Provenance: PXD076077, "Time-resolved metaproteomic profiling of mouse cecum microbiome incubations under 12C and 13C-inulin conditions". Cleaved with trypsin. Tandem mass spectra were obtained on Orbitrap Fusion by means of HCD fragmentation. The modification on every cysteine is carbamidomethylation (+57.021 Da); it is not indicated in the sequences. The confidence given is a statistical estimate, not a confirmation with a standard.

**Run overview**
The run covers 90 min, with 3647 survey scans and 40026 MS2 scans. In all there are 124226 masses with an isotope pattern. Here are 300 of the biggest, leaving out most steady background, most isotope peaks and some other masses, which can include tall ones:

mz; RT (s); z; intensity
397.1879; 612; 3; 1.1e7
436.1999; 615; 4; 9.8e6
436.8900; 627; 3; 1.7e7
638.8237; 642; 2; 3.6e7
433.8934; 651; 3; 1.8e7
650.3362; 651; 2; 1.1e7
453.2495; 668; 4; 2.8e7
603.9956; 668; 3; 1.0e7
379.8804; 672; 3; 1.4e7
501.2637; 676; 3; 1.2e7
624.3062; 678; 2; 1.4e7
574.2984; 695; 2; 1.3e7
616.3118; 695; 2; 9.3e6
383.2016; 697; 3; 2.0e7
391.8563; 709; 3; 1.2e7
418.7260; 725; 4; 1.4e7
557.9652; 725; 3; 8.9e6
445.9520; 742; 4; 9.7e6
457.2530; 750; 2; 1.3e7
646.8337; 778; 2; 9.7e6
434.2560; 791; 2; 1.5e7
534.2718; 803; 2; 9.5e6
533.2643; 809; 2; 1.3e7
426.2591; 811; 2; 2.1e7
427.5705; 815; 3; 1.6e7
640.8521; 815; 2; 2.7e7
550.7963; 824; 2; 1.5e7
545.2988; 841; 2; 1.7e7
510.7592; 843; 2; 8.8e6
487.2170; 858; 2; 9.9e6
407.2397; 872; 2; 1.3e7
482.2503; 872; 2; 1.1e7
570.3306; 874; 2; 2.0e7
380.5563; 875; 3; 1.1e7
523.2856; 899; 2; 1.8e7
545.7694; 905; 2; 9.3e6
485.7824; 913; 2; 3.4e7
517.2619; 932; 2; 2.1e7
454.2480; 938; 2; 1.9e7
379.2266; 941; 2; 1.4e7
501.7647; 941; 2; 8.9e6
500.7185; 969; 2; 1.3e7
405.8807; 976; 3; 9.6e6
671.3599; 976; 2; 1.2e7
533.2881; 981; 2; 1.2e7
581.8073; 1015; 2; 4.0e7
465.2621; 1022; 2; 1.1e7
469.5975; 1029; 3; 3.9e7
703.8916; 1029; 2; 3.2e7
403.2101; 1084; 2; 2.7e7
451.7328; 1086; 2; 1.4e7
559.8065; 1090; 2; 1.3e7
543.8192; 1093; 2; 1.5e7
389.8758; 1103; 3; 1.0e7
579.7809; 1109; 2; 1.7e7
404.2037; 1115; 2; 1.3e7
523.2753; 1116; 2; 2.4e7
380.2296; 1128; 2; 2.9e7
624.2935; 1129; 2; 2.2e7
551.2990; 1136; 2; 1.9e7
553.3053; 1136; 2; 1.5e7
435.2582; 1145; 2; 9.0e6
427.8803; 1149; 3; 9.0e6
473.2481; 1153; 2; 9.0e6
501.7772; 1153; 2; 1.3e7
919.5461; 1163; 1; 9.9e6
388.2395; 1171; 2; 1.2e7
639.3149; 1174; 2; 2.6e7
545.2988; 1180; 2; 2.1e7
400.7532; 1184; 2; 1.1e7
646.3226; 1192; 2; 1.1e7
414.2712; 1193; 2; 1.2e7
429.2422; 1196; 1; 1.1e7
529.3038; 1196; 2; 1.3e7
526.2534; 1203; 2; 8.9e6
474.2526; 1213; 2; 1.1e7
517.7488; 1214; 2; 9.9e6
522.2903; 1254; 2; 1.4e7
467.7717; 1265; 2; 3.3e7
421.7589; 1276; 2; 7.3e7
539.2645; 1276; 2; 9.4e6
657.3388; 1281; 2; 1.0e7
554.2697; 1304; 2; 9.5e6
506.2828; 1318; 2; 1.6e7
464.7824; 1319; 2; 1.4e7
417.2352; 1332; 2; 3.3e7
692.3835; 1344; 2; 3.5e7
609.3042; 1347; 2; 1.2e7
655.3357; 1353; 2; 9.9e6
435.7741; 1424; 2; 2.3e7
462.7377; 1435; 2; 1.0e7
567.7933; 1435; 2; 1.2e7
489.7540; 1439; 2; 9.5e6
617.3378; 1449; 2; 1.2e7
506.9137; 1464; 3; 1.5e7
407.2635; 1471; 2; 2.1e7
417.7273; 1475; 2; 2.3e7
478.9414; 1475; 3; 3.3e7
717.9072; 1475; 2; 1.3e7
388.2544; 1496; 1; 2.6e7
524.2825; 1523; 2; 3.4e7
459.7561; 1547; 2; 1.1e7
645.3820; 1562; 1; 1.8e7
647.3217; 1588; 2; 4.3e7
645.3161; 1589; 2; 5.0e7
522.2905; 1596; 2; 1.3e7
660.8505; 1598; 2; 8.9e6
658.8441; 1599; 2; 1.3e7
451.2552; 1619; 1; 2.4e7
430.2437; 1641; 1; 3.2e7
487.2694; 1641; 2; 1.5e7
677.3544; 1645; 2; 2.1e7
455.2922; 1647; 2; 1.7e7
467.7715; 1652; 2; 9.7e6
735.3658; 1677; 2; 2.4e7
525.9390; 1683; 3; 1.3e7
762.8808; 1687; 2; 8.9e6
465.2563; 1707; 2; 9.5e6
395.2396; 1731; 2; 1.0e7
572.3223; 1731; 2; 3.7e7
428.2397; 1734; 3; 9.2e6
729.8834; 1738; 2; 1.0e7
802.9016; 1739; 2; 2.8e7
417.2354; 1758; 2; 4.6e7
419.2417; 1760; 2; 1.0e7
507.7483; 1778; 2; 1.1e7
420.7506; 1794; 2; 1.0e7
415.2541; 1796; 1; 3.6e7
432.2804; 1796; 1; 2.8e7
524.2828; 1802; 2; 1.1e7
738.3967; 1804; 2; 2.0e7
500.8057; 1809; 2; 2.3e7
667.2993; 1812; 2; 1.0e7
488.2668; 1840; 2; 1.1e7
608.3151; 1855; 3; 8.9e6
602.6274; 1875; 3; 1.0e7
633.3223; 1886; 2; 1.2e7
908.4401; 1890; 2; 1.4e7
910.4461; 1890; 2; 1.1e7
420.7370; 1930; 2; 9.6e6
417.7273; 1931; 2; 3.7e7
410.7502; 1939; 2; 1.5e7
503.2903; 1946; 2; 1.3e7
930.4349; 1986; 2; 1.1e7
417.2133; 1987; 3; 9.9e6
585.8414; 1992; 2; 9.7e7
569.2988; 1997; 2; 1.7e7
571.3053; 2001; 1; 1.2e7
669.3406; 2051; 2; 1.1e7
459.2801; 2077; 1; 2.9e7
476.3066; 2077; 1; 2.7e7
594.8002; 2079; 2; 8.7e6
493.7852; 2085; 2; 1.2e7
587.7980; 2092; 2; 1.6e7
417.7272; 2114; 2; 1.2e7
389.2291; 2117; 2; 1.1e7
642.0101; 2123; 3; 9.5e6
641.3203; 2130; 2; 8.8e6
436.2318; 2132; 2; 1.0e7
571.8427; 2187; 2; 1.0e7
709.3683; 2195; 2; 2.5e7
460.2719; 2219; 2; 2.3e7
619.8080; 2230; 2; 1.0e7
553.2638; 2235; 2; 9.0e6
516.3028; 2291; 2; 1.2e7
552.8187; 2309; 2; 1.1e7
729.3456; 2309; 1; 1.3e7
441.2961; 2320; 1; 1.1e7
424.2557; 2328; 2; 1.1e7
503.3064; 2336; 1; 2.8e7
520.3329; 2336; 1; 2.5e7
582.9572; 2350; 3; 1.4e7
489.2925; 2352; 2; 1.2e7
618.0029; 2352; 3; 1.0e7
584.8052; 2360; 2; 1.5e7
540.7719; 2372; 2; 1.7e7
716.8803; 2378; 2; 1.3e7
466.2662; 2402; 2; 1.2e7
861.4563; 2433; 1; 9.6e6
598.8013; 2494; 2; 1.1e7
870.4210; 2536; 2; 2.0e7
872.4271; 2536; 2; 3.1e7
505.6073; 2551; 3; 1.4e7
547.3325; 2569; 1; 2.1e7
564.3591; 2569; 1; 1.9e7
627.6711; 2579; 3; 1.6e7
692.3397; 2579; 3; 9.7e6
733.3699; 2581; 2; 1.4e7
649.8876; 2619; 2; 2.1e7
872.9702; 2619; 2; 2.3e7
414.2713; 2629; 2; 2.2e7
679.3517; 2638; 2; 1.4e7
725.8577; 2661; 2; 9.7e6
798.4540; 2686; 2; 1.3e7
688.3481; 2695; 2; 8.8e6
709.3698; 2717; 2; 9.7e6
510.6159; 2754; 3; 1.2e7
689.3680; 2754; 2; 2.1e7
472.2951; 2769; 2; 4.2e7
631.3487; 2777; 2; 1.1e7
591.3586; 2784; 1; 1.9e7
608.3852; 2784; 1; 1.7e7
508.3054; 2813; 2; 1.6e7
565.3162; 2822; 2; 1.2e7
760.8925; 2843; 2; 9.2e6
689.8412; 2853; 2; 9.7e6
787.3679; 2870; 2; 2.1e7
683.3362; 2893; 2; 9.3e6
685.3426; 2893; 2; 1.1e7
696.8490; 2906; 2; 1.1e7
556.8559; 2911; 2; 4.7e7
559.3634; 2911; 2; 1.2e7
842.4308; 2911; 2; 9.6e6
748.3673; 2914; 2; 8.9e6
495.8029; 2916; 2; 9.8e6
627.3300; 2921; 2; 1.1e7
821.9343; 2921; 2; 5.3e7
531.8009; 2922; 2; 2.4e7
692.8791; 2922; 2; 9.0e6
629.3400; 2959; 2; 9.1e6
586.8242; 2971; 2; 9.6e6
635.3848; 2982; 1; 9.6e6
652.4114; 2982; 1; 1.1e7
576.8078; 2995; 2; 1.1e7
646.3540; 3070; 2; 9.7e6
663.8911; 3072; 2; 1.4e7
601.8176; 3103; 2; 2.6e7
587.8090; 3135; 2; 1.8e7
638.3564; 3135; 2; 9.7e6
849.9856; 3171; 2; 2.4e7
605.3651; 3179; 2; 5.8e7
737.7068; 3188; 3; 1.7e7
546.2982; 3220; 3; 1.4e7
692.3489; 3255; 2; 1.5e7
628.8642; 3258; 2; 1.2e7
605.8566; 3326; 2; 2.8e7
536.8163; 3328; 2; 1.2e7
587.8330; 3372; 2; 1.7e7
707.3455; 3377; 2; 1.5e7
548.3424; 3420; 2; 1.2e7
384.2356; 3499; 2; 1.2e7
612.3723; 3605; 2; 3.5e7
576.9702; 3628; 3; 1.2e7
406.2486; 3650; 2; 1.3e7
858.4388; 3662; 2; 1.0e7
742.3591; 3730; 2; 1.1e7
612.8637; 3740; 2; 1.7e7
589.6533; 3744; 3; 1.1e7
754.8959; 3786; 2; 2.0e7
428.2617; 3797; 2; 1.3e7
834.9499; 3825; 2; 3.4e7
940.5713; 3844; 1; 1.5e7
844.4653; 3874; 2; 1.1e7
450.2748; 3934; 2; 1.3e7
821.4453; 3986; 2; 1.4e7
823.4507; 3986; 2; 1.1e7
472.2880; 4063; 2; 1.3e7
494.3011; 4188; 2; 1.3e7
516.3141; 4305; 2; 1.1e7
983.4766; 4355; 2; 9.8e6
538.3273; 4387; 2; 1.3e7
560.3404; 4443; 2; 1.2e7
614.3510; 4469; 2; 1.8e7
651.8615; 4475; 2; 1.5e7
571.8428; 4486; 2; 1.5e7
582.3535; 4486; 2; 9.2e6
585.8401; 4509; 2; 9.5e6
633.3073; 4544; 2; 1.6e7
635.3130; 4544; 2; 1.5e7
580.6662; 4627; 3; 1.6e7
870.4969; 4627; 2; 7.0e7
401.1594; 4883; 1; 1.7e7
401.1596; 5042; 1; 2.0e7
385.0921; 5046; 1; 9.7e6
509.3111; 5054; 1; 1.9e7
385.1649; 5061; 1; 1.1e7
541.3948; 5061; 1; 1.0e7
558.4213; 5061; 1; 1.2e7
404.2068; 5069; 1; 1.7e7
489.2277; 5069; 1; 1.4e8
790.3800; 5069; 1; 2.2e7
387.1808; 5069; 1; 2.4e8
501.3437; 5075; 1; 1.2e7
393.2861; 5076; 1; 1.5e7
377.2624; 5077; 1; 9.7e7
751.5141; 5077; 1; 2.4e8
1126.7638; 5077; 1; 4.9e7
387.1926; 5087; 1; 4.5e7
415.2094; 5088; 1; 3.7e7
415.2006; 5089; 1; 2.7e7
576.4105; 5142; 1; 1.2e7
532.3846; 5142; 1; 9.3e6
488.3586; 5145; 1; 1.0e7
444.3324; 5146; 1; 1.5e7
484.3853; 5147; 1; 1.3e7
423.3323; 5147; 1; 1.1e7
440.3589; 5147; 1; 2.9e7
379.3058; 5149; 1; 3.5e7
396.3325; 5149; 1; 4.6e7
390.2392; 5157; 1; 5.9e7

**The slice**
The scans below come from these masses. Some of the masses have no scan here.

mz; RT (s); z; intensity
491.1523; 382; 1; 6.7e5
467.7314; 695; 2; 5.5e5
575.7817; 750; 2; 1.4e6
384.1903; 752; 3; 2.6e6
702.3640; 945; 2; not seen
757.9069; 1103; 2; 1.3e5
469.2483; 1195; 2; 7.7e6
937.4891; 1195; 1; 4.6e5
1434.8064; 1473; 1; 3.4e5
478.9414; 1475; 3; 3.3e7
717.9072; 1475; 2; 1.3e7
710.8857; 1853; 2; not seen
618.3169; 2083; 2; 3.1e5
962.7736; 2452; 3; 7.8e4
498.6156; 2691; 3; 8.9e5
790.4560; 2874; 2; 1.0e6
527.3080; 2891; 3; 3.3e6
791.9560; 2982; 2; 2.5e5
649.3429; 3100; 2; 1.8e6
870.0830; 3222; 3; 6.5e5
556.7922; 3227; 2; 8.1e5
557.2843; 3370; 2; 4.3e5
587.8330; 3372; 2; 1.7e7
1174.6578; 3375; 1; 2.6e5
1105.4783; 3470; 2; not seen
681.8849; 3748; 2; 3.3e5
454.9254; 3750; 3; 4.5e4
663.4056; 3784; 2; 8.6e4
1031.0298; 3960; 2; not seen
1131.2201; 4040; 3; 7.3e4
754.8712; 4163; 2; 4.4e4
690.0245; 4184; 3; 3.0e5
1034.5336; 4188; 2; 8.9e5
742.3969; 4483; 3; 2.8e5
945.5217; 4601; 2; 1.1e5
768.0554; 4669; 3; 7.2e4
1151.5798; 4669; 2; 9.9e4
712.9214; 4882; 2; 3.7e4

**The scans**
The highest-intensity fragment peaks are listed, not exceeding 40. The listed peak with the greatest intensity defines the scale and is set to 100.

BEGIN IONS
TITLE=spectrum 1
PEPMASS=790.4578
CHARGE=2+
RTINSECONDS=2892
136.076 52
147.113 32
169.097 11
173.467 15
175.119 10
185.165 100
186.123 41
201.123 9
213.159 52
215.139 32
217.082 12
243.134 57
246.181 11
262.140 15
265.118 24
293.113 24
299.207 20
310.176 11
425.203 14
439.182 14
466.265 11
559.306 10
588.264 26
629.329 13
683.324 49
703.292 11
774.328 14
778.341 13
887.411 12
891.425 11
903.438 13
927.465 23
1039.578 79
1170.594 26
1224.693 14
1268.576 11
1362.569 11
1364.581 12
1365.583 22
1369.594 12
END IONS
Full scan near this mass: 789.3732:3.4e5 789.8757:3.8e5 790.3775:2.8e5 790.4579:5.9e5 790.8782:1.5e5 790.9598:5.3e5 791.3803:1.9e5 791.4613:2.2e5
Identified fragments: 136.08 (imm. Y), 147.11 (y1), 215.14 (a2), 243.13 (b2), 246.18 (y2), 299.21 (int. IGK), 466.27 (y4), 629.33 (y5), 1039.58 (y9), 1224.69 (y11)
Peptide call: LEIGKPTLVYGYVK
Confidence: 0.99
Other candidates: none in contention

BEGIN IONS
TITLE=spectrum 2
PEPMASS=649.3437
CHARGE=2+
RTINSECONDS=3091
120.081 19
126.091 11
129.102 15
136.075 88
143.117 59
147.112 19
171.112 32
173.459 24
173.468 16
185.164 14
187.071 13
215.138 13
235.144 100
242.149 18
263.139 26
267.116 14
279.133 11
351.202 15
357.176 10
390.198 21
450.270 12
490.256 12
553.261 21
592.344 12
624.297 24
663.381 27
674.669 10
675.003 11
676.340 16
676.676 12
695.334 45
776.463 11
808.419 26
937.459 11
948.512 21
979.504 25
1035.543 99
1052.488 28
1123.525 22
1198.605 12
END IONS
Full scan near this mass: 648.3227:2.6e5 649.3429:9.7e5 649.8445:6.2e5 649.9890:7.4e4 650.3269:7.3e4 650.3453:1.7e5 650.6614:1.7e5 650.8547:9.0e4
Identified fragments: 120.08 (imm. F), 129.10 (y1-H2O), 136.08 (imm. Y), 143.12 (int. AV-CO), 147.11 (y1), 171.11 (int. AV), 235.14 (a2), 242.15 (int. AAV), 263.14 (b2), 351.20 (y3), 357.18 (int. GDIA), 450.27 (y4), 592.34 (y6), 663.38 (y7), 776.46 (y8), 948.51 (y10), 1035.54 (y11), 1198.61 (y12)
Peptide call: VYSGDIAAAVGFK
Confidence: 0.99
Other candidates: none in contention

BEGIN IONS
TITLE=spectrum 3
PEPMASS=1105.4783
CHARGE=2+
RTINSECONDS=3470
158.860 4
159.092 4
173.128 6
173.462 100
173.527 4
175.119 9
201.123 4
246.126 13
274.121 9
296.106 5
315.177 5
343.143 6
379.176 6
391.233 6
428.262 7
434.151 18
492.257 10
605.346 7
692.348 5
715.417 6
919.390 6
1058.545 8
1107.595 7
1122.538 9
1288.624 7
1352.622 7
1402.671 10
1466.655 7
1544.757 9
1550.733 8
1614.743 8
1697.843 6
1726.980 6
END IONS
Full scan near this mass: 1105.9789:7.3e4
Identified fragments: 175.12 (y1), 246.13 (a2), 274.12 (b2), 315.18 (y3-CH4SO), 379.18 (y3), 428.26 (y4-CH4SO), 434.15 (b3), 492.26 (y4), 605.35 (y5), 1058.55 (y10-CH4SO), 1122.54 (y10), 1288.62 (y12-CH4SO), 1352.62 (y12), 1402.67 (y13-CH4SO), 1466.66 (y13)
Peptide call: CLCYFNTETNCAAILGM(+15.99)R
Confidence: 0.99
Other candidates: none in contention

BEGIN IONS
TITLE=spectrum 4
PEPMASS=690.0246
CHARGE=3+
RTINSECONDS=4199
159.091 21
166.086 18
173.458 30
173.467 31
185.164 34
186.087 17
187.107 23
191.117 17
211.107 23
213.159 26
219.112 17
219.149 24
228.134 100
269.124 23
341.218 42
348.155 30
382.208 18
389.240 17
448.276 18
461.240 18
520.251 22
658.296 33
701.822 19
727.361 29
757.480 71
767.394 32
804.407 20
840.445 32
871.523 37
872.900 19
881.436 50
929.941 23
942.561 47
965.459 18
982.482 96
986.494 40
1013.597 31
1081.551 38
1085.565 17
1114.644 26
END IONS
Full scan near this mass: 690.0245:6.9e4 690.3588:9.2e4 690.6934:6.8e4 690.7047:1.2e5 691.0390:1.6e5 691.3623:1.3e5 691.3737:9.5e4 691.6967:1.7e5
Identified fragments: 211.11 (b2-NH3), 228.13 (b2), 341.22 (b3), 389.24 (y3), 727.36 (b7), 767.39 (y6), 840.45 (b8), 881.44 (y7), 965.46 (y8-NH3), 982.48 (y8), 1081.55 (y9)
Peptide call: VQIVGDDLFVTNTNYLEK
Confidence: 0.99
Other candidates: none in contention

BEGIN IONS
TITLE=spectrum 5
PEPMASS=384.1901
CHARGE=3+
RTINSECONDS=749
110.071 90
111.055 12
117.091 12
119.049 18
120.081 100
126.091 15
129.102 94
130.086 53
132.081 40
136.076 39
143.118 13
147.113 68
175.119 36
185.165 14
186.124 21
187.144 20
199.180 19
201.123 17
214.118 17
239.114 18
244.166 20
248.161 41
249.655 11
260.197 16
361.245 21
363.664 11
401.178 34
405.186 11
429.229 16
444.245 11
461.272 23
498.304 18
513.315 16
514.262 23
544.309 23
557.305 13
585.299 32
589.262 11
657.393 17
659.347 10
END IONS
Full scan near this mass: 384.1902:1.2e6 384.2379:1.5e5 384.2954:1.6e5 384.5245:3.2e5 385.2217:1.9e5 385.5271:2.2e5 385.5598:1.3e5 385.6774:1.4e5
Identified fragments: 110.07 (imm. H), 120.08 (imm. F), 129.10 (y1-H2O), 130.09 (y1-NH3), 147.11 (y1), 249.66 (y4^2+), 260.20 (y2), 361.25 (y3), 429.23 (y7-H2O^2+), 498.30 (y4), 589.26 (b6-CH4SO)
Peptide call: M(+15.99)GAETFHTLK
Confidence: 0.90
Other candidates: none in contention

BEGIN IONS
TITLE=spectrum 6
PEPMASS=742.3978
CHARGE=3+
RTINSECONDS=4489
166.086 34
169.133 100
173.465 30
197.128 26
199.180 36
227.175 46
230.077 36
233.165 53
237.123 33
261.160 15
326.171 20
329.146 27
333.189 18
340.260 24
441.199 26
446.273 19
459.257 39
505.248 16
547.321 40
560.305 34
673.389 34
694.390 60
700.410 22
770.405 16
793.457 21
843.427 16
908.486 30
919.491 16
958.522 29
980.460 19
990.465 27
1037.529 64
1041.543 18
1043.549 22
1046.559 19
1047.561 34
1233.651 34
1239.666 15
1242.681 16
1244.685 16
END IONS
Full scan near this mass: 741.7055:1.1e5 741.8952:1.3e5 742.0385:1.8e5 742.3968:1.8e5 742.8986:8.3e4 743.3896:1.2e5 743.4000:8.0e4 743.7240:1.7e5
Identified fragments: 333.19 (y3), 446.27 (y4), 547.32 (y5), 694.39 (y6), 793.46 (y7), 908.49 (y8), 1037.53 (y9)
Peptide call: DKDKPFLMPIEDVFTITGR as its M+3 isotope
Confidence: 0.90
Other candidates: none in contention

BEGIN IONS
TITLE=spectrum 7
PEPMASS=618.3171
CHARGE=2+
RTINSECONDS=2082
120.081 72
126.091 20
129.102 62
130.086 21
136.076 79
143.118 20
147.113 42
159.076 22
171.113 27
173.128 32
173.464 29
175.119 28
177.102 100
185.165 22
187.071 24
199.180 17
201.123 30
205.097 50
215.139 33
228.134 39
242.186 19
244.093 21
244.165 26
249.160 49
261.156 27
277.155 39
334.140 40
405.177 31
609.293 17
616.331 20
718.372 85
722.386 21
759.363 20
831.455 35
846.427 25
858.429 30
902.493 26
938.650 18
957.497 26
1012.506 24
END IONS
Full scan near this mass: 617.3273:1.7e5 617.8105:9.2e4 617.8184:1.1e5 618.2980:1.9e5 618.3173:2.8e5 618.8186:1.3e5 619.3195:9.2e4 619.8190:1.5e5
Identified fragments: 120.08 (imm. F), 129.10 (y1-H2O), 130.09 (y1-NH3), 143.12 (int. LG-CO), 147.11 (y1), 171.11 (int. LG), 173.13 (int. TV-CO), 177.10 (a2), 201.12 (int. TV), 205.10 (b2), 244.09 (int. EN), 261.16 (y2), 334.14 (b3), 405.18 (b4), 718.37 (y7), 831.46 (y8), 846.43 (b9), 902.49 (y9)
Peptide call: GFEALGATVENK
Confidence: 0.99
Other candidates: none in contention

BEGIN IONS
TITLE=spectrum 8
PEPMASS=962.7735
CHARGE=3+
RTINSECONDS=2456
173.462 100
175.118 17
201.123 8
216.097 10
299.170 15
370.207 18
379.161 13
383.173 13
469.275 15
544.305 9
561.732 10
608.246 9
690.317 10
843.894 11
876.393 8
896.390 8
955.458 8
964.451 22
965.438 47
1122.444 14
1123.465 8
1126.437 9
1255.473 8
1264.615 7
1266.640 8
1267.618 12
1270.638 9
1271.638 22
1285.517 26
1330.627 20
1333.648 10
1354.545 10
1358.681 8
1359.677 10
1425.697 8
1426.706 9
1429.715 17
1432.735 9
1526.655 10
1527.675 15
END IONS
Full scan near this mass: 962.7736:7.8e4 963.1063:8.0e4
Identified fragments: none made
Peptide call: no confident match

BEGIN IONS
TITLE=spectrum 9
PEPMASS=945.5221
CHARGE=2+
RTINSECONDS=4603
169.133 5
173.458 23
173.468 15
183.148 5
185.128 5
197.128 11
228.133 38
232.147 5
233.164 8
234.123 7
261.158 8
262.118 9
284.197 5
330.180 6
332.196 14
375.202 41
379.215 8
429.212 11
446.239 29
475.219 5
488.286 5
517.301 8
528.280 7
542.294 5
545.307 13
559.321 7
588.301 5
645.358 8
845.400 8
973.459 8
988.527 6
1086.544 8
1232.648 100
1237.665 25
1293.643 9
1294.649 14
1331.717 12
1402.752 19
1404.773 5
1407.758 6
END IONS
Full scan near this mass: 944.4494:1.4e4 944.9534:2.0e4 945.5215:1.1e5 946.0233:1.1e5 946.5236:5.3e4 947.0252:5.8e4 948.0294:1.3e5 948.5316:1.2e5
Identified fragments: 169.13 (int. VP-CO), 185.13 (int. IA), 197.13 (int. VP), 228.13 (b2), 233.16 (int. FI-CO), 234.12 (int. NF-CO), 261.16 (int. FI), 262.12 (int. NF), 284.20 (int. IAV), 332.20 (int. FIA), 375.20 (b3), 446.24 (int. NFIA), 475.22 (int. PFTE), 488.29 (b4), 517.30 (y4), 542.29 (b5-NH3), 559.32 (b5), 588.30 (int. PFTEI), 645.36 (y5), 988.53 (y8), 1232.65 (y10), 1331.72 (y11), 1402.75 (y12)
Peptide call: INFIAVPFTEIQEQIK
Confidence: 0.99
Other candidates: none in contention

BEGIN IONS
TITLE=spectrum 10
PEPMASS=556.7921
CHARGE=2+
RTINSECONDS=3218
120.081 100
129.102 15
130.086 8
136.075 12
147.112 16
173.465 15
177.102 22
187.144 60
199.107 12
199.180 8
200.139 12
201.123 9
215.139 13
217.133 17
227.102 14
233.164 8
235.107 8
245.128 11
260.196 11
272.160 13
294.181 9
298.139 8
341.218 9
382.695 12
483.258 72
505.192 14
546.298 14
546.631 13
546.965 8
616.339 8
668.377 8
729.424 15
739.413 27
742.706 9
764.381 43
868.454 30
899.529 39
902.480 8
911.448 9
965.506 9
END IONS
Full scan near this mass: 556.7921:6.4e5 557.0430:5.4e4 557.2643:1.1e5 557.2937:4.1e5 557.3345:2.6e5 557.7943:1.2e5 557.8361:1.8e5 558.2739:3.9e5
Identified fragments: 120.08 (imm. F), 129.10 (y1-H2O), 130.09 (y1-NH3), 147.11 (y1), 199.11 (int. PE-CO), 217.13 (a2), 227.10 (int. PE), 245.13 (b2), 294.18 (y2), 298.14 (int. PEA), 483.26 (y8^2+), 668.38 (y5), 739.41 (y6), 868.45 (y7), 965.51 (y8)
Peptide call: FPEAFVQFK
Confidence: 0.99
Other candidates: none in contention

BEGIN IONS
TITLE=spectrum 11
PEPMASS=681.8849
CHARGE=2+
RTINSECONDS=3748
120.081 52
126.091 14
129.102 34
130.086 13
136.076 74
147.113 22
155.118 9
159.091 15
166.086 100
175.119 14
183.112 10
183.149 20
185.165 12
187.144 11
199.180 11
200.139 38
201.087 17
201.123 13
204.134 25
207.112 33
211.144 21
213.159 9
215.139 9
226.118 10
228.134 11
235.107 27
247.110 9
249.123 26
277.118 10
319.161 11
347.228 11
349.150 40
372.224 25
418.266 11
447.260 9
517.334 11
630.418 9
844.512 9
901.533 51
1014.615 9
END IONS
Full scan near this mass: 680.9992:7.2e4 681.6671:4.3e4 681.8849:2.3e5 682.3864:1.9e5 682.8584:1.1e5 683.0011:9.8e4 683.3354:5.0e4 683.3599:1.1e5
Identified fragments: 129.10 (y1-H2O), 130.09 (y1-NH3), 136.08 (imm. Y), 147.11 (y1), 207.11 (a2), 235.11 (b2), 347.23 (y3), 349.15 (b3), 418.27 (y4), 517.33 (y5), 630.42 (y6), 844.51 (y8), 901.53 (y9), 1014.62 (y10)
Peptide call: YANIGDVIVATVK
Confidence: 0.99
Other candidates: none in contention

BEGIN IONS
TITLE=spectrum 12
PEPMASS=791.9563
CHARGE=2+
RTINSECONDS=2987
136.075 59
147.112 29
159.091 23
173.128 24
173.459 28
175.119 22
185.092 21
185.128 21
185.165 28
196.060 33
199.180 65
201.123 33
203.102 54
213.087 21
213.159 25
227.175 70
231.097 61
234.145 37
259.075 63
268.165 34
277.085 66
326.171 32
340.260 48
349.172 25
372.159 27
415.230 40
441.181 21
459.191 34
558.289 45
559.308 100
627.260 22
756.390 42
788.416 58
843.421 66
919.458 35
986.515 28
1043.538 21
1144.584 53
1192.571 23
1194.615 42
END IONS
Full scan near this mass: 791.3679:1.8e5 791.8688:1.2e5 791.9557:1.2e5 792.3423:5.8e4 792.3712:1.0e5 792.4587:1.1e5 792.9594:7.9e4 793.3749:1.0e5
Identified fragments: 147.11 (y1), 199.18 (a2), 227.18 (b2), 340.26 (b3), 558.29 (y6), 756.39 (y8), 843.42 (y9), 1043.54 (y11), 1144.58 (y12)
Peptide call: LILVTSISPTPAGEGK
Confidence: 0.99
Other candidates: none in contention
Likely co-fragmented peptide: EM(+15.99)ISWMGTAPIDSK (2+), giving 234.15 (y2), 277.09 (b2), 349.17 (y3), 559.31 (y5), 788.42 (y8), 919.46 (y9), 1192.57 (y11)

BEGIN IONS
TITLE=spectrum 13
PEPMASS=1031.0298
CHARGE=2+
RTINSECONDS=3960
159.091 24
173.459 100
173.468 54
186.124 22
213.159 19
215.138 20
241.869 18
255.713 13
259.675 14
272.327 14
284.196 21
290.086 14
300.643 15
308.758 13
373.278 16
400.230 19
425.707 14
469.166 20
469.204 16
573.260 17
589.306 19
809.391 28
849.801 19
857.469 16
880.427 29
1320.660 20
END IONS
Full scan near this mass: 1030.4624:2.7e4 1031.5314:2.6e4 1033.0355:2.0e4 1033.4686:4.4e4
Identified fragments: 159.09 (imm. W), 284.20 (b3), 589.31 (y6), 809.39 (y8), 880.43 (y9), 1320.66 (y13)
Peptide call: AVIWAAENNVLAGYANGTAR
Confidence: 0.90
Other candidates: none in contention

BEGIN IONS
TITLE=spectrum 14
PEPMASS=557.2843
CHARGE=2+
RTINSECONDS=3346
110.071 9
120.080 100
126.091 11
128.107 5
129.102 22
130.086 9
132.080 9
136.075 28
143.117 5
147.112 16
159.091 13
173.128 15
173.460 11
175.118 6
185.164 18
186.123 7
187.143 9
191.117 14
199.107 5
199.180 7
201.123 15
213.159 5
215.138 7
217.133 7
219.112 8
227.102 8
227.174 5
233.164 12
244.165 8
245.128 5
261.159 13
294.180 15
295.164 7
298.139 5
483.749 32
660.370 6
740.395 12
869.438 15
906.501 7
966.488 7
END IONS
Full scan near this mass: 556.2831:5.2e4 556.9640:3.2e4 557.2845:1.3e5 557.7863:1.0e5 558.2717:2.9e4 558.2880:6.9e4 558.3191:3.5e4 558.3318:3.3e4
Compared with scan 10, the neutral mass is about 0.98 Da heavier. Recurring here: scan 10's b2, y1 and y2. Shifted by that mass, divided by the ion's charge: that scan's y6 to 740.40, y7 to 869.44, y8 to 966.49, y8^2+ to 483.75.
Identified fragments: 120.08 (imm. F), 129.10 (y1-H2O), 130.09 (y1-NH3), 147.11 (y1), 191.12 (int. AF-CO), 199.11 (int. PE-CO), 217.13 (a2), 219.11 (int. AF), 227.10 (int. PE), 245.13 (b2), 294.18 (y2), 298.14 (int. PEA), 483.75 (y8^2+), 740.40 (y6), 869.44 (y7), 966.49 (y8)
Peptide call: FPEAFVQ(+0.98)FK
Confidence: 0.95
Other candidates: none in contention

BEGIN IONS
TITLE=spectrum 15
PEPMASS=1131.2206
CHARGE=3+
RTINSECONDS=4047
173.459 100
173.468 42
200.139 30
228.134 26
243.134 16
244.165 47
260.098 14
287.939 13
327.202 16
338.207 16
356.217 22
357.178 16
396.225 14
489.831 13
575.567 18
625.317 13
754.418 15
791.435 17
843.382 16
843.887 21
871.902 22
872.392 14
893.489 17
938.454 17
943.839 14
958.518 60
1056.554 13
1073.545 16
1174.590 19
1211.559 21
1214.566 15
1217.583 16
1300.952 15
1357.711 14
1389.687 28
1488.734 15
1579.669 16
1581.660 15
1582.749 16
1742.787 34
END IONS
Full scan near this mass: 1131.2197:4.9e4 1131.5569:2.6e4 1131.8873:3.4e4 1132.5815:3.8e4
Identified fragments: 200.14 (a2), 228.13 (b2), 327.20 (int. IVN), 357.18 (b3), 958.52 (y10), 1073.55 (y11), 1174.59 (y12), 1389.69 (y14), 1488.73 (y15), 1579.67 (b13)
Peptide call: NLEDDENYDETKLPIIVNTTDPAATVTVDGK as its M+1 isotope
Confidence: 0.90
Other candidates: none in contention

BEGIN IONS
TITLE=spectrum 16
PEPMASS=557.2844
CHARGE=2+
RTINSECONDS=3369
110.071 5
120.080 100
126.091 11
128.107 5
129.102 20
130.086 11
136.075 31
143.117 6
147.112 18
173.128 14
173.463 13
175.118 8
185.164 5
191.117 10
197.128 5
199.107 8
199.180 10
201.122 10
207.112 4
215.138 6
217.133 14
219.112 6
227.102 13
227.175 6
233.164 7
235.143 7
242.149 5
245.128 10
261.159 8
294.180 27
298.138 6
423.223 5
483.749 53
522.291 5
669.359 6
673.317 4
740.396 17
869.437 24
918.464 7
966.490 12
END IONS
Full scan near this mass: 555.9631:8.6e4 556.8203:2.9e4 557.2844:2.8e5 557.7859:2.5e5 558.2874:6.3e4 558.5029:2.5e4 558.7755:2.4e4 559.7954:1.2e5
Same precursor as scan 14 and at about the same time. Recurring here: that scan's b2, y1, y2, y6, y7, y8 and y8^2+.
Identified fragments: 120.08 (imm. F), 129.10 (y1-H2O), 130.09 (y1-NH3), 147.11 (y1), 191.12 (int. AF-CO), 199.11 (int. PE-CO), 217.13 (a2), 219.11 (int. AF), 227.10 (int. PE), 245.13 (b2), 294.18 (y2), 298.14 (int. PEA), 423.22 (y3), 483.75 (y8^2+), 522.29 (y4), 669.36 (y5), 673.32 (int. PEAFVQ(+0.98)), 740.40 (y6), 869.44 (y7), 966.49 (y8)
Peptide call: FPEAFVQ(+0.98)FK
Confidence: 0.99
Other candidates: none in contention

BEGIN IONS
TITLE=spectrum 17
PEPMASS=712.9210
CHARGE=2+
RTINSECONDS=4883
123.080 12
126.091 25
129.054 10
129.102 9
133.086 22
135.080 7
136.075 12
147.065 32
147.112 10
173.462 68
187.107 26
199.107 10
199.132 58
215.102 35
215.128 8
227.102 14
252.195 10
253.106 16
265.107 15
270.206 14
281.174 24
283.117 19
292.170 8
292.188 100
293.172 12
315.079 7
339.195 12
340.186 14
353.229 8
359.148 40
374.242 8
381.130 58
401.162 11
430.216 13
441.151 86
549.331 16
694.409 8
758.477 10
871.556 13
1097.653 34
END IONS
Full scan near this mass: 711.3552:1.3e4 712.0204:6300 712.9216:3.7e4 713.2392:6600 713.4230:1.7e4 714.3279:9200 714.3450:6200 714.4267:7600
Identified fragments: 129.10 (y1-H2O), 147.11 (y1), 187.11 (a2), 215.10 (b2), 549.33 (y10^2+), 758.48 (y7), 871.56 (y8), 1097.65 (y10)
Peptide call: DVLPELIQLLSGK
Confidence: 0.90
Other candidates: none in contention

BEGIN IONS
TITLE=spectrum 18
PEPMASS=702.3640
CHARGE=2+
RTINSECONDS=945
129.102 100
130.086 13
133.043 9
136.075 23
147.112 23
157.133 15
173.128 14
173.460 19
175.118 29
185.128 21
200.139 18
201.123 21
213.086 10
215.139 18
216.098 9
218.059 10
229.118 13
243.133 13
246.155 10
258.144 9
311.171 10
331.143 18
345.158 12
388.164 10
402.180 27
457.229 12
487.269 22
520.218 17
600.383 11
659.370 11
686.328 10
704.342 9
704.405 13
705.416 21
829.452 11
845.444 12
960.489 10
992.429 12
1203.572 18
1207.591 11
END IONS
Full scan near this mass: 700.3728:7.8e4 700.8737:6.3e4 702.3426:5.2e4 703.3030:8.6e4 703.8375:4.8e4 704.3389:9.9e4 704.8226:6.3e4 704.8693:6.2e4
Identified fragments: 175.12 (y1), 200.14 (b2), 246.16 (y2), 600.38 (y5), 829.45 (y7), 960.49 (y8), 1203.57 (y10)
Peptide call: AKNEMNDQLIAR as its M+1 isotope
Confidence: 0.99
Other candidates: none in contention

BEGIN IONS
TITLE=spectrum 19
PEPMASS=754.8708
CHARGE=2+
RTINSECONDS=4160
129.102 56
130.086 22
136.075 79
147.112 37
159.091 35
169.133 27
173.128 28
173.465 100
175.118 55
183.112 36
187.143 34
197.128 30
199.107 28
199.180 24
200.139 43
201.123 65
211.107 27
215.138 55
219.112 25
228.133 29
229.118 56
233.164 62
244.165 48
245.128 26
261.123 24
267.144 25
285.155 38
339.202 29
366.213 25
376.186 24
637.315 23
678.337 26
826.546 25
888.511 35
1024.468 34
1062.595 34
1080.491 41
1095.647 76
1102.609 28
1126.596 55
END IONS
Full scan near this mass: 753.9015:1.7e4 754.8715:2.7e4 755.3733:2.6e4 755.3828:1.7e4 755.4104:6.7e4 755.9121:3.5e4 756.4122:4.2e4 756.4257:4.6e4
Identified fragments: 136.08 (imm. Y), 159.09 (imm. W), 175.12 (y1), 678.34 (y5), 1080.49 (y8)
Peptide call: APFICIEPWYGR
Confidence: 0.85
Other candidates: none in contention

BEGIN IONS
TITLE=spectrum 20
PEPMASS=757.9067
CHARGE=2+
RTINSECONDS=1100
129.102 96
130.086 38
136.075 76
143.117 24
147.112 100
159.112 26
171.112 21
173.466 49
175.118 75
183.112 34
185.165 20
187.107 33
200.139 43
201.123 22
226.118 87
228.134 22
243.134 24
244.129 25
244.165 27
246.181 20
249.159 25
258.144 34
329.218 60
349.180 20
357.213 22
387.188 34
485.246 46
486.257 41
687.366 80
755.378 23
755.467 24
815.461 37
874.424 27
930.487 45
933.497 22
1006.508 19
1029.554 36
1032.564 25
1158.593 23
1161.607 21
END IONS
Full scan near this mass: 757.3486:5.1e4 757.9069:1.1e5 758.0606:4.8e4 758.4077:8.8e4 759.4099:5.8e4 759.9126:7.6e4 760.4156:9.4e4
Identified fragments: 129.10 (y1-H2O), 130.09 (y1-NH3), 143.12 (int. GL-CO), 147.11 (y1), 159.11 (a2), 171.11 (int. GL), 183.11 (int. TV-H2O), 187.11 (b2), 201.12 (int. TV), 226.12 (b3-H2O), 243.13 (int. LE), 244.13 (b3), 246.18 (y2), 258.14 (int. SGL), 329.22 (y3-H2O), 357.21 (b4), 387.19 (int. SGLE), 486.26 (b5), 687.37 (y6), 815.46 (y7), 930.49 (y8), 1029.55 (y9), 1158.59 (y10)
Peptide call: VSGLEVDKPENTVK
Confidence: 0.99
Other candidates: none in contention

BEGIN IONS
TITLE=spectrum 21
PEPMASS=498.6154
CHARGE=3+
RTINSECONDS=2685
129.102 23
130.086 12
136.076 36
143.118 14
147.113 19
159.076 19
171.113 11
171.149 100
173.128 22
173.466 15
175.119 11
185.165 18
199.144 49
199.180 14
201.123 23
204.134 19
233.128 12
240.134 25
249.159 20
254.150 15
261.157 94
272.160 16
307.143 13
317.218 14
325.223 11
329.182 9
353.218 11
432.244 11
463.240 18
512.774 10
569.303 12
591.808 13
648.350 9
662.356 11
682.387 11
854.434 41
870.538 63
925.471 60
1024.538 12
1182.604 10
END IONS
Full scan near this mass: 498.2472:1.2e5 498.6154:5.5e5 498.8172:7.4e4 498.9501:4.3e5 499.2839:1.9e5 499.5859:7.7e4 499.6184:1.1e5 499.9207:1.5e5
Identified fragments: 129.10 (y1-H2O), 130.09 (y1-NH3), 147.11 (y1), 185.17 (a2), 204.13 (y2), 254.15 (int. TVA-H2O), 272.16 (int. TVA), 317.22 (y3), 329.18 (int. GTVA), 432.24 (y4), 463.24 (y9^2+), 512.77 (y10^2+), 569.30 (y5), 591.81 (y12^2+), 682.39 (y6), 854.43 (y8), 925.47 (y9), 1024.54 (y10), 1182.60 (y12)
Peptide call: VIVGTVAGDLHDIGK
Confidence: 0.70
Other candidates: VVIGTVAGDLHDIGK, probability 0.30
These differ by one swap of neighbours.

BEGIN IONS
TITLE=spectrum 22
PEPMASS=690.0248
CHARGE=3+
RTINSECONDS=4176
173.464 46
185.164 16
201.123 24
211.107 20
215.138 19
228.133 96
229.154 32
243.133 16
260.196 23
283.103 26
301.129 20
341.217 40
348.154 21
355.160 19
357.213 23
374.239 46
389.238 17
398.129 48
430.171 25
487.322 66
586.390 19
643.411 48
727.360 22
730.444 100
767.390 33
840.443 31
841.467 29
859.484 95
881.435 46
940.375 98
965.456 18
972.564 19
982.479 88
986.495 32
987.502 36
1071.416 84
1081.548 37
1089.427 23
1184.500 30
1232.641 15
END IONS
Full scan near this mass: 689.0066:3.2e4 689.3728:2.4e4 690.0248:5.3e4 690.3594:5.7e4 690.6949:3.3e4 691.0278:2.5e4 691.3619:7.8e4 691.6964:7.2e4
Same precursor as scan 4 and at about the same time. Shared peaks include scan 4's b3, b7, b8, y3, y6, y7, y8 and y9.
Identified fragments: 211.11 (b2-NH3), 228.13 (b2), 341.22 (b3), 389.24 (y3), 727.36 (b7), 767.39 (y6), 840.44 (b8), 881.44 (y7), 965.46 (y8-NH3), 982.48 (y8), 987.50 (b9), 1081.55 (y9)
Peptide call: VQIVGDDLFVTNTNYLEK
Confidence: 0.98
Other candidates: none in contention

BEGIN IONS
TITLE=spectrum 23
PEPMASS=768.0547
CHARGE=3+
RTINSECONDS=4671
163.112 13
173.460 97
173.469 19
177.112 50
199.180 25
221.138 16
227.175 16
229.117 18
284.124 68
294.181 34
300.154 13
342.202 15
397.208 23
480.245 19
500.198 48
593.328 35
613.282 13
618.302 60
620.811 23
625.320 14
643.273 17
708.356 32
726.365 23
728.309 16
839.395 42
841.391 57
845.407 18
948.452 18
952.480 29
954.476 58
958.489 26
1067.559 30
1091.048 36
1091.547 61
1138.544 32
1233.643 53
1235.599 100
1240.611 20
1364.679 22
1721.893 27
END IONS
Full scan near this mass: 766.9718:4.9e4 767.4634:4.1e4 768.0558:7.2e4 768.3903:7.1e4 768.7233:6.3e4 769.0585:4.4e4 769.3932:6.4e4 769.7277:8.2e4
Identified fragments: 199.18 (a2), 227.18 (b2), 229.12 (int. LD), 284.12 (int. PGE), 294.18 (y2), 300.15 (int. GEL), 342.20 (b3), 397.21 (int. LPGE), 480.25 (y4), 500.20 (int. PGETD), 593.33 (y5), 613.28 (int. PGETDI), 618.30 (y11^2+), 625.32 (b6), 643.27 (int. PGELMD), 708.36 (y6), 726.37 (b7), 839.40 (y7), 841.39 (b8), 952.48 (y8), 954.48 (b9), 1067.56 (b10), 1138.54 (y10), 1235.60 (y11)
Peptide call: ILDPGETDILPGELMDIGEFK
Confidence: 0.99
Other candidates: none in contention

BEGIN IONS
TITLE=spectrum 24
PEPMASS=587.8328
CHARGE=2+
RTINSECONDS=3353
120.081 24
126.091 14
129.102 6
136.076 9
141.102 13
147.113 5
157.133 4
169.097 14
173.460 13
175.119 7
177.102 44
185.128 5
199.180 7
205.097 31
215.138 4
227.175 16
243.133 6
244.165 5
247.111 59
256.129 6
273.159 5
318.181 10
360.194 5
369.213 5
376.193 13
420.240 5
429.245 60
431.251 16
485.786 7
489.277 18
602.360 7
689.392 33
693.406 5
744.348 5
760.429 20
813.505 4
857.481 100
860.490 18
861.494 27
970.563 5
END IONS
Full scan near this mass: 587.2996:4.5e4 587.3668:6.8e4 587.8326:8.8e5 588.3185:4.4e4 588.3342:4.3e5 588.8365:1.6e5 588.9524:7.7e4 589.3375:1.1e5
Identified fragments: 120.08 (imm. F), 141.10 (int. PA-CO), 169.10 (int. PA), 175.12 (y1), 177.10 (a2), 199.18 (int. LI-CO), 205.10 (b2), 227.18 (int. LI), 256.13 (int. PAS), 318.18 (b3), 369.21 (int. LPAS), 376.19 (y3), 420.24 (y8-H2O^2+), 429.25 (y8^2+), 485.79 (y9^2+), 489.28 (y4), 602.36 (y5), 689.39 (y6), 760.43 (y7), 857.48 (y8), 970.56 (y9)
Peptide call: GFLPASLISNR
Confidence: 0.99
Other candidates: none in contention

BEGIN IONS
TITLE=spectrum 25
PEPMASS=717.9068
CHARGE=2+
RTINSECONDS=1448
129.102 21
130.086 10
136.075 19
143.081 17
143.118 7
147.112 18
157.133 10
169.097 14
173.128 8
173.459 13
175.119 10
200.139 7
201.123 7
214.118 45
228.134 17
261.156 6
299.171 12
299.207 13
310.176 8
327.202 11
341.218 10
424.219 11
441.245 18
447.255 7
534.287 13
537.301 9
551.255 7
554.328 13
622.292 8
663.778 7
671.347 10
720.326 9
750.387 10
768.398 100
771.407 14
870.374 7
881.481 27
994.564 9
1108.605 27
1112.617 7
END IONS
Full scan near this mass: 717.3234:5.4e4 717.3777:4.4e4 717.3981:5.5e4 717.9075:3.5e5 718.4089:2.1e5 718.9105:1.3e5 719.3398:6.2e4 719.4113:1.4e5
Identified fragments: 129.10 (y1-H2O), 130.09 (y1-NH3), 143.08 (b2), 147.11 (y1), 200.14 (y2-H2O), 201.12 (y2-NH3), 214.12 (b3), 228.13 (int. IN), 299.17 (int. AIN), 299.21 (a4), 327.20 (b4), 341.22 (int. INI), 424.22 (b5-NH3), 441.25 (b5), 447.26 (y5), 534.29 (y6), 537.30 (b6-NH3), 551.26 (int. PHSTGA), 554.33 (b6), 671.35 (y7), 750.39 (y8-H2O), 768.40 (y8), 881.48 (y9), 994.56 (y10), 1108.61 (y11)
Peptide call: AAAINIIPHSTGAAK
Confidence: 0.99
Other candidates: none in contention

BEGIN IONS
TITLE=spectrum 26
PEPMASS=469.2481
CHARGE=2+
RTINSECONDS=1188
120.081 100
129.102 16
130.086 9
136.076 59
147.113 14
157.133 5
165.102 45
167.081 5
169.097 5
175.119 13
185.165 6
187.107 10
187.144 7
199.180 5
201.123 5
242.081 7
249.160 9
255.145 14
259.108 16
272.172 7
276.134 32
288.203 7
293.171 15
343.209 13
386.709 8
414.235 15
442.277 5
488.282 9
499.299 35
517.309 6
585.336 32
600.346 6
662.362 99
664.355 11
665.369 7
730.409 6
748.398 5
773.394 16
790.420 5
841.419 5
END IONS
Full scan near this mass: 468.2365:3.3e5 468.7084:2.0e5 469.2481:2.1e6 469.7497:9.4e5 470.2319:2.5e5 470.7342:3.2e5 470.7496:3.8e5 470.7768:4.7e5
Identified fragments: 120.08 (imm. F), 136.08 (imm. Y), 169.10 (int. AP), 175.12 (y1), 255.15 (y2-NH3), 259.11 (b2-NH3), 272.17 (y2), 276.13 (b2), 343.21 (y3), 442.28 (y4), 499.30 (y5), 662.36 (y6), 773.39 (y7-NH3), 790.42 (y7)
Peptide call: FQYGVAPR
Confidence: 0.99
Other candidates: none in contention

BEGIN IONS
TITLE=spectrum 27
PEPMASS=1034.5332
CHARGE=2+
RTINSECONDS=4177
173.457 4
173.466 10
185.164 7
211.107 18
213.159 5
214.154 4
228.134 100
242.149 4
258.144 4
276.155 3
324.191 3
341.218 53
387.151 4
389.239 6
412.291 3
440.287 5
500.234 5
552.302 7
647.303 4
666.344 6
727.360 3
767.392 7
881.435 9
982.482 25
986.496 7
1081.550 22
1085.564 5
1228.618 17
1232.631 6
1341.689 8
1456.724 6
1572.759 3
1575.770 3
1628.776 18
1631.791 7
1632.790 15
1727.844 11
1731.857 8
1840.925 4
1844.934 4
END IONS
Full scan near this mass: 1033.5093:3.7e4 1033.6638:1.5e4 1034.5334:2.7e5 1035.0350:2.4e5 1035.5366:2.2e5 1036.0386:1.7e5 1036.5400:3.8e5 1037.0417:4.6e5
Same neutral mass as scan 4, at another charge and at about the same time. Recurring here: that scan's b2, b3, b7, y3, y6, y7, y8 and y9.
Identified fragments: 185.16 (int. IV-CO), 211.11 (b2-NH3), 213.16 (int. IV), 214.15 (int. QI-CO), 228.13 (b2), 242.15 (int. QI), 258.14 (y2-H2O), 276.16 (y2), 324.19 (b3-NH3), 341.22 (b3), 387.15 (int. VGDD), 389.24 (y3), 412.29 (a4), 440.29 (b4), 552.30 (y4), 666.34 (y5), 727.36 (b7), 767.39 (y6), 881.44 (y7), 982.48 (y8), 1081.55 (y9), 1228.62 (y10), 1456.72 (y12), 1628.78 (y14), 1727.84 (y15), 1840.93 (y16)
Peptide call: VQIVGDDLFVTNTNYLEK
Confidence: 0.99
Other candidates: none in contention

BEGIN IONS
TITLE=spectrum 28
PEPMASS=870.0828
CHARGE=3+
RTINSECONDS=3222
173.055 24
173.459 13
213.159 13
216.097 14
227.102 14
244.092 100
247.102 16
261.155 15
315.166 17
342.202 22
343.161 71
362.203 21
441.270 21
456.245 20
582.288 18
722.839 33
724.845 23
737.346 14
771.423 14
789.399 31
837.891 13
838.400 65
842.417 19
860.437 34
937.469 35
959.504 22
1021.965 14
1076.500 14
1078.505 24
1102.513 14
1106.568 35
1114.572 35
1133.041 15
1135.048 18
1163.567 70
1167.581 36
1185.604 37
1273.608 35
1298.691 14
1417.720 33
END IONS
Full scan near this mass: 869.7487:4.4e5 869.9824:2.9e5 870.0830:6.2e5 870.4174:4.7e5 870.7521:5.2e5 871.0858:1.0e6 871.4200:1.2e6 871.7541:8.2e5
Identified fragments: 173.06 (b2), 213.16 (int. VI), 216.10 (a3), 227.10 (int. PE), 244.09 (b3), 261.16 (y2), 315.17 (a4), 342.20 (int. ILD), 343.16 (b4), 362.20 (y3), 441.27 (int. VILD), 456.25 (b5), 582.29 (y11^2+), 722.84 (b13^2+), 838.40 (y8), 937.47 (y9), 1076.50 (y19^2+), 1133.04 (y20^2+), 1163.57 (y11)
Peptide call: DGAVILDHLEHEDPEVGYNAATNK as its M+1 isotope
Confidence: 0.90
Other candidates: none in contention

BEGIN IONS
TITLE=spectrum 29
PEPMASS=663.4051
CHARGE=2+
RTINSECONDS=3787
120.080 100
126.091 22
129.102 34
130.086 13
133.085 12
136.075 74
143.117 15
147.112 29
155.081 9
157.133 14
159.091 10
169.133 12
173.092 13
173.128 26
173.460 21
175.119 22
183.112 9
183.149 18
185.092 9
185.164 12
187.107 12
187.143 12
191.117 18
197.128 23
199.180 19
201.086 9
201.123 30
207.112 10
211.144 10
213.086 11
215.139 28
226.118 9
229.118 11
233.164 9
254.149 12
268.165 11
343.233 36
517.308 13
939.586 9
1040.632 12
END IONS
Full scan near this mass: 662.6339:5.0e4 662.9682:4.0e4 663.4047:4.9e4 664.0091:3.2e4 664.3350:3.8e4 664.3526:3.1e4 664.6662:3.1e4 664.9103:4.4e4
Identified fragments: 129.10 (y1-H2O), 130.09 (y1-NH3), 147.11 (y1), 155.08 (b2-H2O), 173.09 (b2), 268.17 (b3-H2O), 343.23 (y3), 939.59 (y9), 1040.63 (y10)
Peptide call: ATITGLVLDVPVK
Confidence: 0.90
Other candidates: none in contention

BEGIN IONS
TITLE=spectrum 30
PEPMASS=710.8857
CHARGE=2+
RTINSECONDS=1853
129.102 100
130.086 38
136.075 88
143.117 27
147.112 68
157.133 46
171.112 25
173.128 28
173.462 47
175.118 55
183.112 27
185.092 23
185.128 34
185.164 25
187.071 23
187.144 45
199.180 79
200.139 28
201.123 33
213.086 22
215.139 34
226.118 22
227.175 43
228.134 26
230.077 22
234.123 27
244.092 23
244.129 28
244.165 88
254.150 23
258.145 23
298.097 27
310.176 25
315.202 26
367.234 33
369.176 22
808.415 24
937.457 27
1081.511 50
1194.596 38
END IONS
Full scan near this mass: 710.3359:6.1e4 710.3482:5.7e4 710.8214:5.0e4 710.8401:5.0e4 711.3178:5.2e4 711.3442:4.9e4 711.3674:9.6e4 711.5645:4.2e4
Identified fragments: 175.12 (y1), 199.18 (a2), 227.18 (b2), 258.15 (int. LGS), 808.42 (y8), 937.46 (y9), 1081.51 (y11), 1194.60 (y12)
Peptide call: LILGSETASTVSSR
Confidence: 0.90
Other candidates: none in contention

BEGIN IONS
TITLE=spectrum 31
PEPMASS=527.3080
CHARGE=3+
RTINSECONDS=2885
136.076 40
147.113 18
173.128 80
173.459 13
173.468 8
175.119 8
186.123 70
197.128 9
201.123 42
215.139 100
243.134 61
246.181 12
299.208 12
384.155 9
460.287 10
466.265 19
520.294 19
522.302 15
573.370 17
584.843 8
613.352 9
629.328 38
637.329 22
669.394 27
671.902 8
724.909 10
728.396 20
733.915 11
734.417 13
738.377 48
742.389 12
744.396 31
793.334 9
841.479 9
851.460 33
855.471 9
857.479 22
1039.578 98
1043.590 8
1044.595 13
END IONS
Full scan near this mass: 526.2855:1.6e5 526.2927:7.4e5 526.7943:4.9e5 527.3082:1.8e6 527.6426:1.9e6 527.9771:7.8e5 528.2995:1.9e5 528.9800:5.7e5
Same neutral mass as scan 1, at another charge and at about the same time. Shared peaks include scan 1's b2, y1, y2, y4, y5 and y9.
Identified fragments: 136.08 (imm. Y), 147.11 (y1), 186.12 (int. GK), 215.14 (a2), 243.13 (b2), 246.18 (y2), 299.21 (int. IGK), 384.16 (int. YGY), 466.27 (y4), 520.29 (y9^2+), 629.33 (y5), 669.39 (y12^2+), 724.91 (y13-H2O^2+), 728.40 (y6), 733.92 (y13^2+), 734.42 (y13^2+ 13C), 841.48 (y7), 1039.58 (y9)
Peptide call: LEIGKPTLVYGYVK
Confidence: 0.99
Other candidates: none in contention

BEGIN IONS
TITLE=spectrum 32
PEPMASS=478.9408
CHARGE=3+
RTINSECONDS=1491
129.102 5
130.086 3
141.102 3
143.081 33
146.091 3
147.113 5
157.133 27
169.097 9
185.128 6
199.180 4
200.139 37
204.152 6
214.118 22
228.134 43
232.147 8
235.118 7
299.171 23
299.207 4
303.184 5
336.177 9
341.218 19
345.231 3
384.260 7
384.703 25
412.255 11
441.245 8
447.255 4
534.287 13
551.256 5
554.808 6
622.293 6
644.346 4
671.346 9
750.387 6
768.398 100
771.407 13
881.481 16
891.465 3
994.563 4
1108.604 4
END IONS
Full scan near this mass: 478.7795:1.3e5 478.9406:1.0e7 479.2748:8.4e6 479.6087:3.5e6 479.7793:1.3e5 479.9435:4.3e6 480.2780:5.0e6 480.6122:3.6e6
Same neutral mass as scan 25, in a different charge state. Recurring here: scan 25's y1, y5, y6, y7, y8, y9, y10 and y11.
Identified fragments: 129.10 (y1-H2O), 130.09 (y1-NH3), 143.08 (b2), 147.11 (y1), 157.13 (int. AI-CO), 185.13 (int. AI), 200.14 (y2-H2O), 214.12 (b3), 228.13 (int. IN), 235.12 (int. PH), 299.17 (int. AIN), 336.18 (y7^2+), 341.22 (int. INI), 384.70 (y8^2+), 412.26 (int. AINI), 441.25 (b5), 447.26 (y5), 534.29 (y6), 551.26 (int. PHSTGA), 554.81 (y11^2+), 671.35 (y7), 750.39 (y8-H2O), 768.40 (y8), 881.48 (y9), 994.56 (y10), 1108.60 (y11)
Peptide call: AAAINIIPHSTGAAK
Confidence: 0.99
Other candidates: none in contention

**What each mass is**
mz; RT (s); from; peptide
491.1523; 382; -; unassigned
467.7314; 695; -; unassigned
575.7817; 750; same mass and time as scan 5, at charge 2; M(+15.99)GAETFHTLK
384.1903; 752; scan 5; M(+15.99)GAETFHTLK
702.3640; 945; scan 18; AKNEMNDQLIAR as its M+1 isotope
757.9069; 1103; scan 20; VSGLEVDKPENTVK
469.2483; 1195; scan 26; FQYGVAPR
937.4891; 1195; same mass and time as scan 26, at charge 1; FQYGVAPR
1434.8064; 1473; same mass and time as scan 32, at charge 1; AAAINIIPHSTGAAK
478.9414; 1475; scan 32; AAAINIIPHSTGAAK
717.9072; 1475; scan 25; AAAINIIPHSTGAAK
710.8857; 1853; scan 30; LILGSETASTVSSR
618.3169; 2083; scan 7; GFEALGATVENK
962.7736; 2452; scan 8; unassigned
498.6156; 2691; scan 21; VIVGTVAGDLHDIGK (uncertain)
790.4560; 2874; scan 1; LEIGKPTLVYGYVK
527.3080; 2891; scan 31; LEIGKPTLVYGYVK
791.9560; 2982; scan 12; LILVTSISPTPAGEGK
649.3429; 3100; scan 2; VYSGDIAAAVGFK
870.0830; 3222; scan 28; DGAVILDHLEHEDPEVGYNAATNK as its M+1 isotope
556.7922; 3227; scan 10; FPEAFVQFK
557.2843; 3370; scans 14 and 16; FPEAFVQ(+0.98)FK
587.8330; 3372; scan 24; GFLPASLISNR
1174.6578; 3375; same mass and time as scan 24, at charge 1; GFLPASLISNR
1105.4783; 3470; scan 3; CLCYFNTETNCAAILGM(+15.99)R
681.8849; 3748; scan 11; YANIGDVIVATVK
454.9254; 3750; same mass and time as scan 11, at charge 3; YANIGDVIVATVK
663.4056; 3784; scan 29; ATITGLVLDVPVK
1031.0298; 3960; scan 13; AVIWAAENNVLAGYANGTAR
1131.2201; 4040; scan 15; NLEDDENYDETKLPIIVNTTDPAATVTVDGK as its M+1 isotope
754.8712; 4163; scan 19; APFICIEPWYGR
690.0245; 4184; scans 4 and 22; VQIVGDDLFVTNTNYLEK
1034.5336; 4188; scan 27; VQIVGDDLFVTNTNYLEK
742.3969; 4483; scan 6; DKDKPFLMPIEDVFTITGR as its M+3 isotope
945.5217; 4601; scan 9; INFIAVPFTEIQEQIK
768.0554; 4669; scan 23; ILDPGETDILPGELMDIGEFK
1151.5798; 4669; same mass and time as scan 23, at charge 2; ILDPGETDILPGELMDIGEFK
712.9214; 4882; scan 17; DVLPELIQLLSGK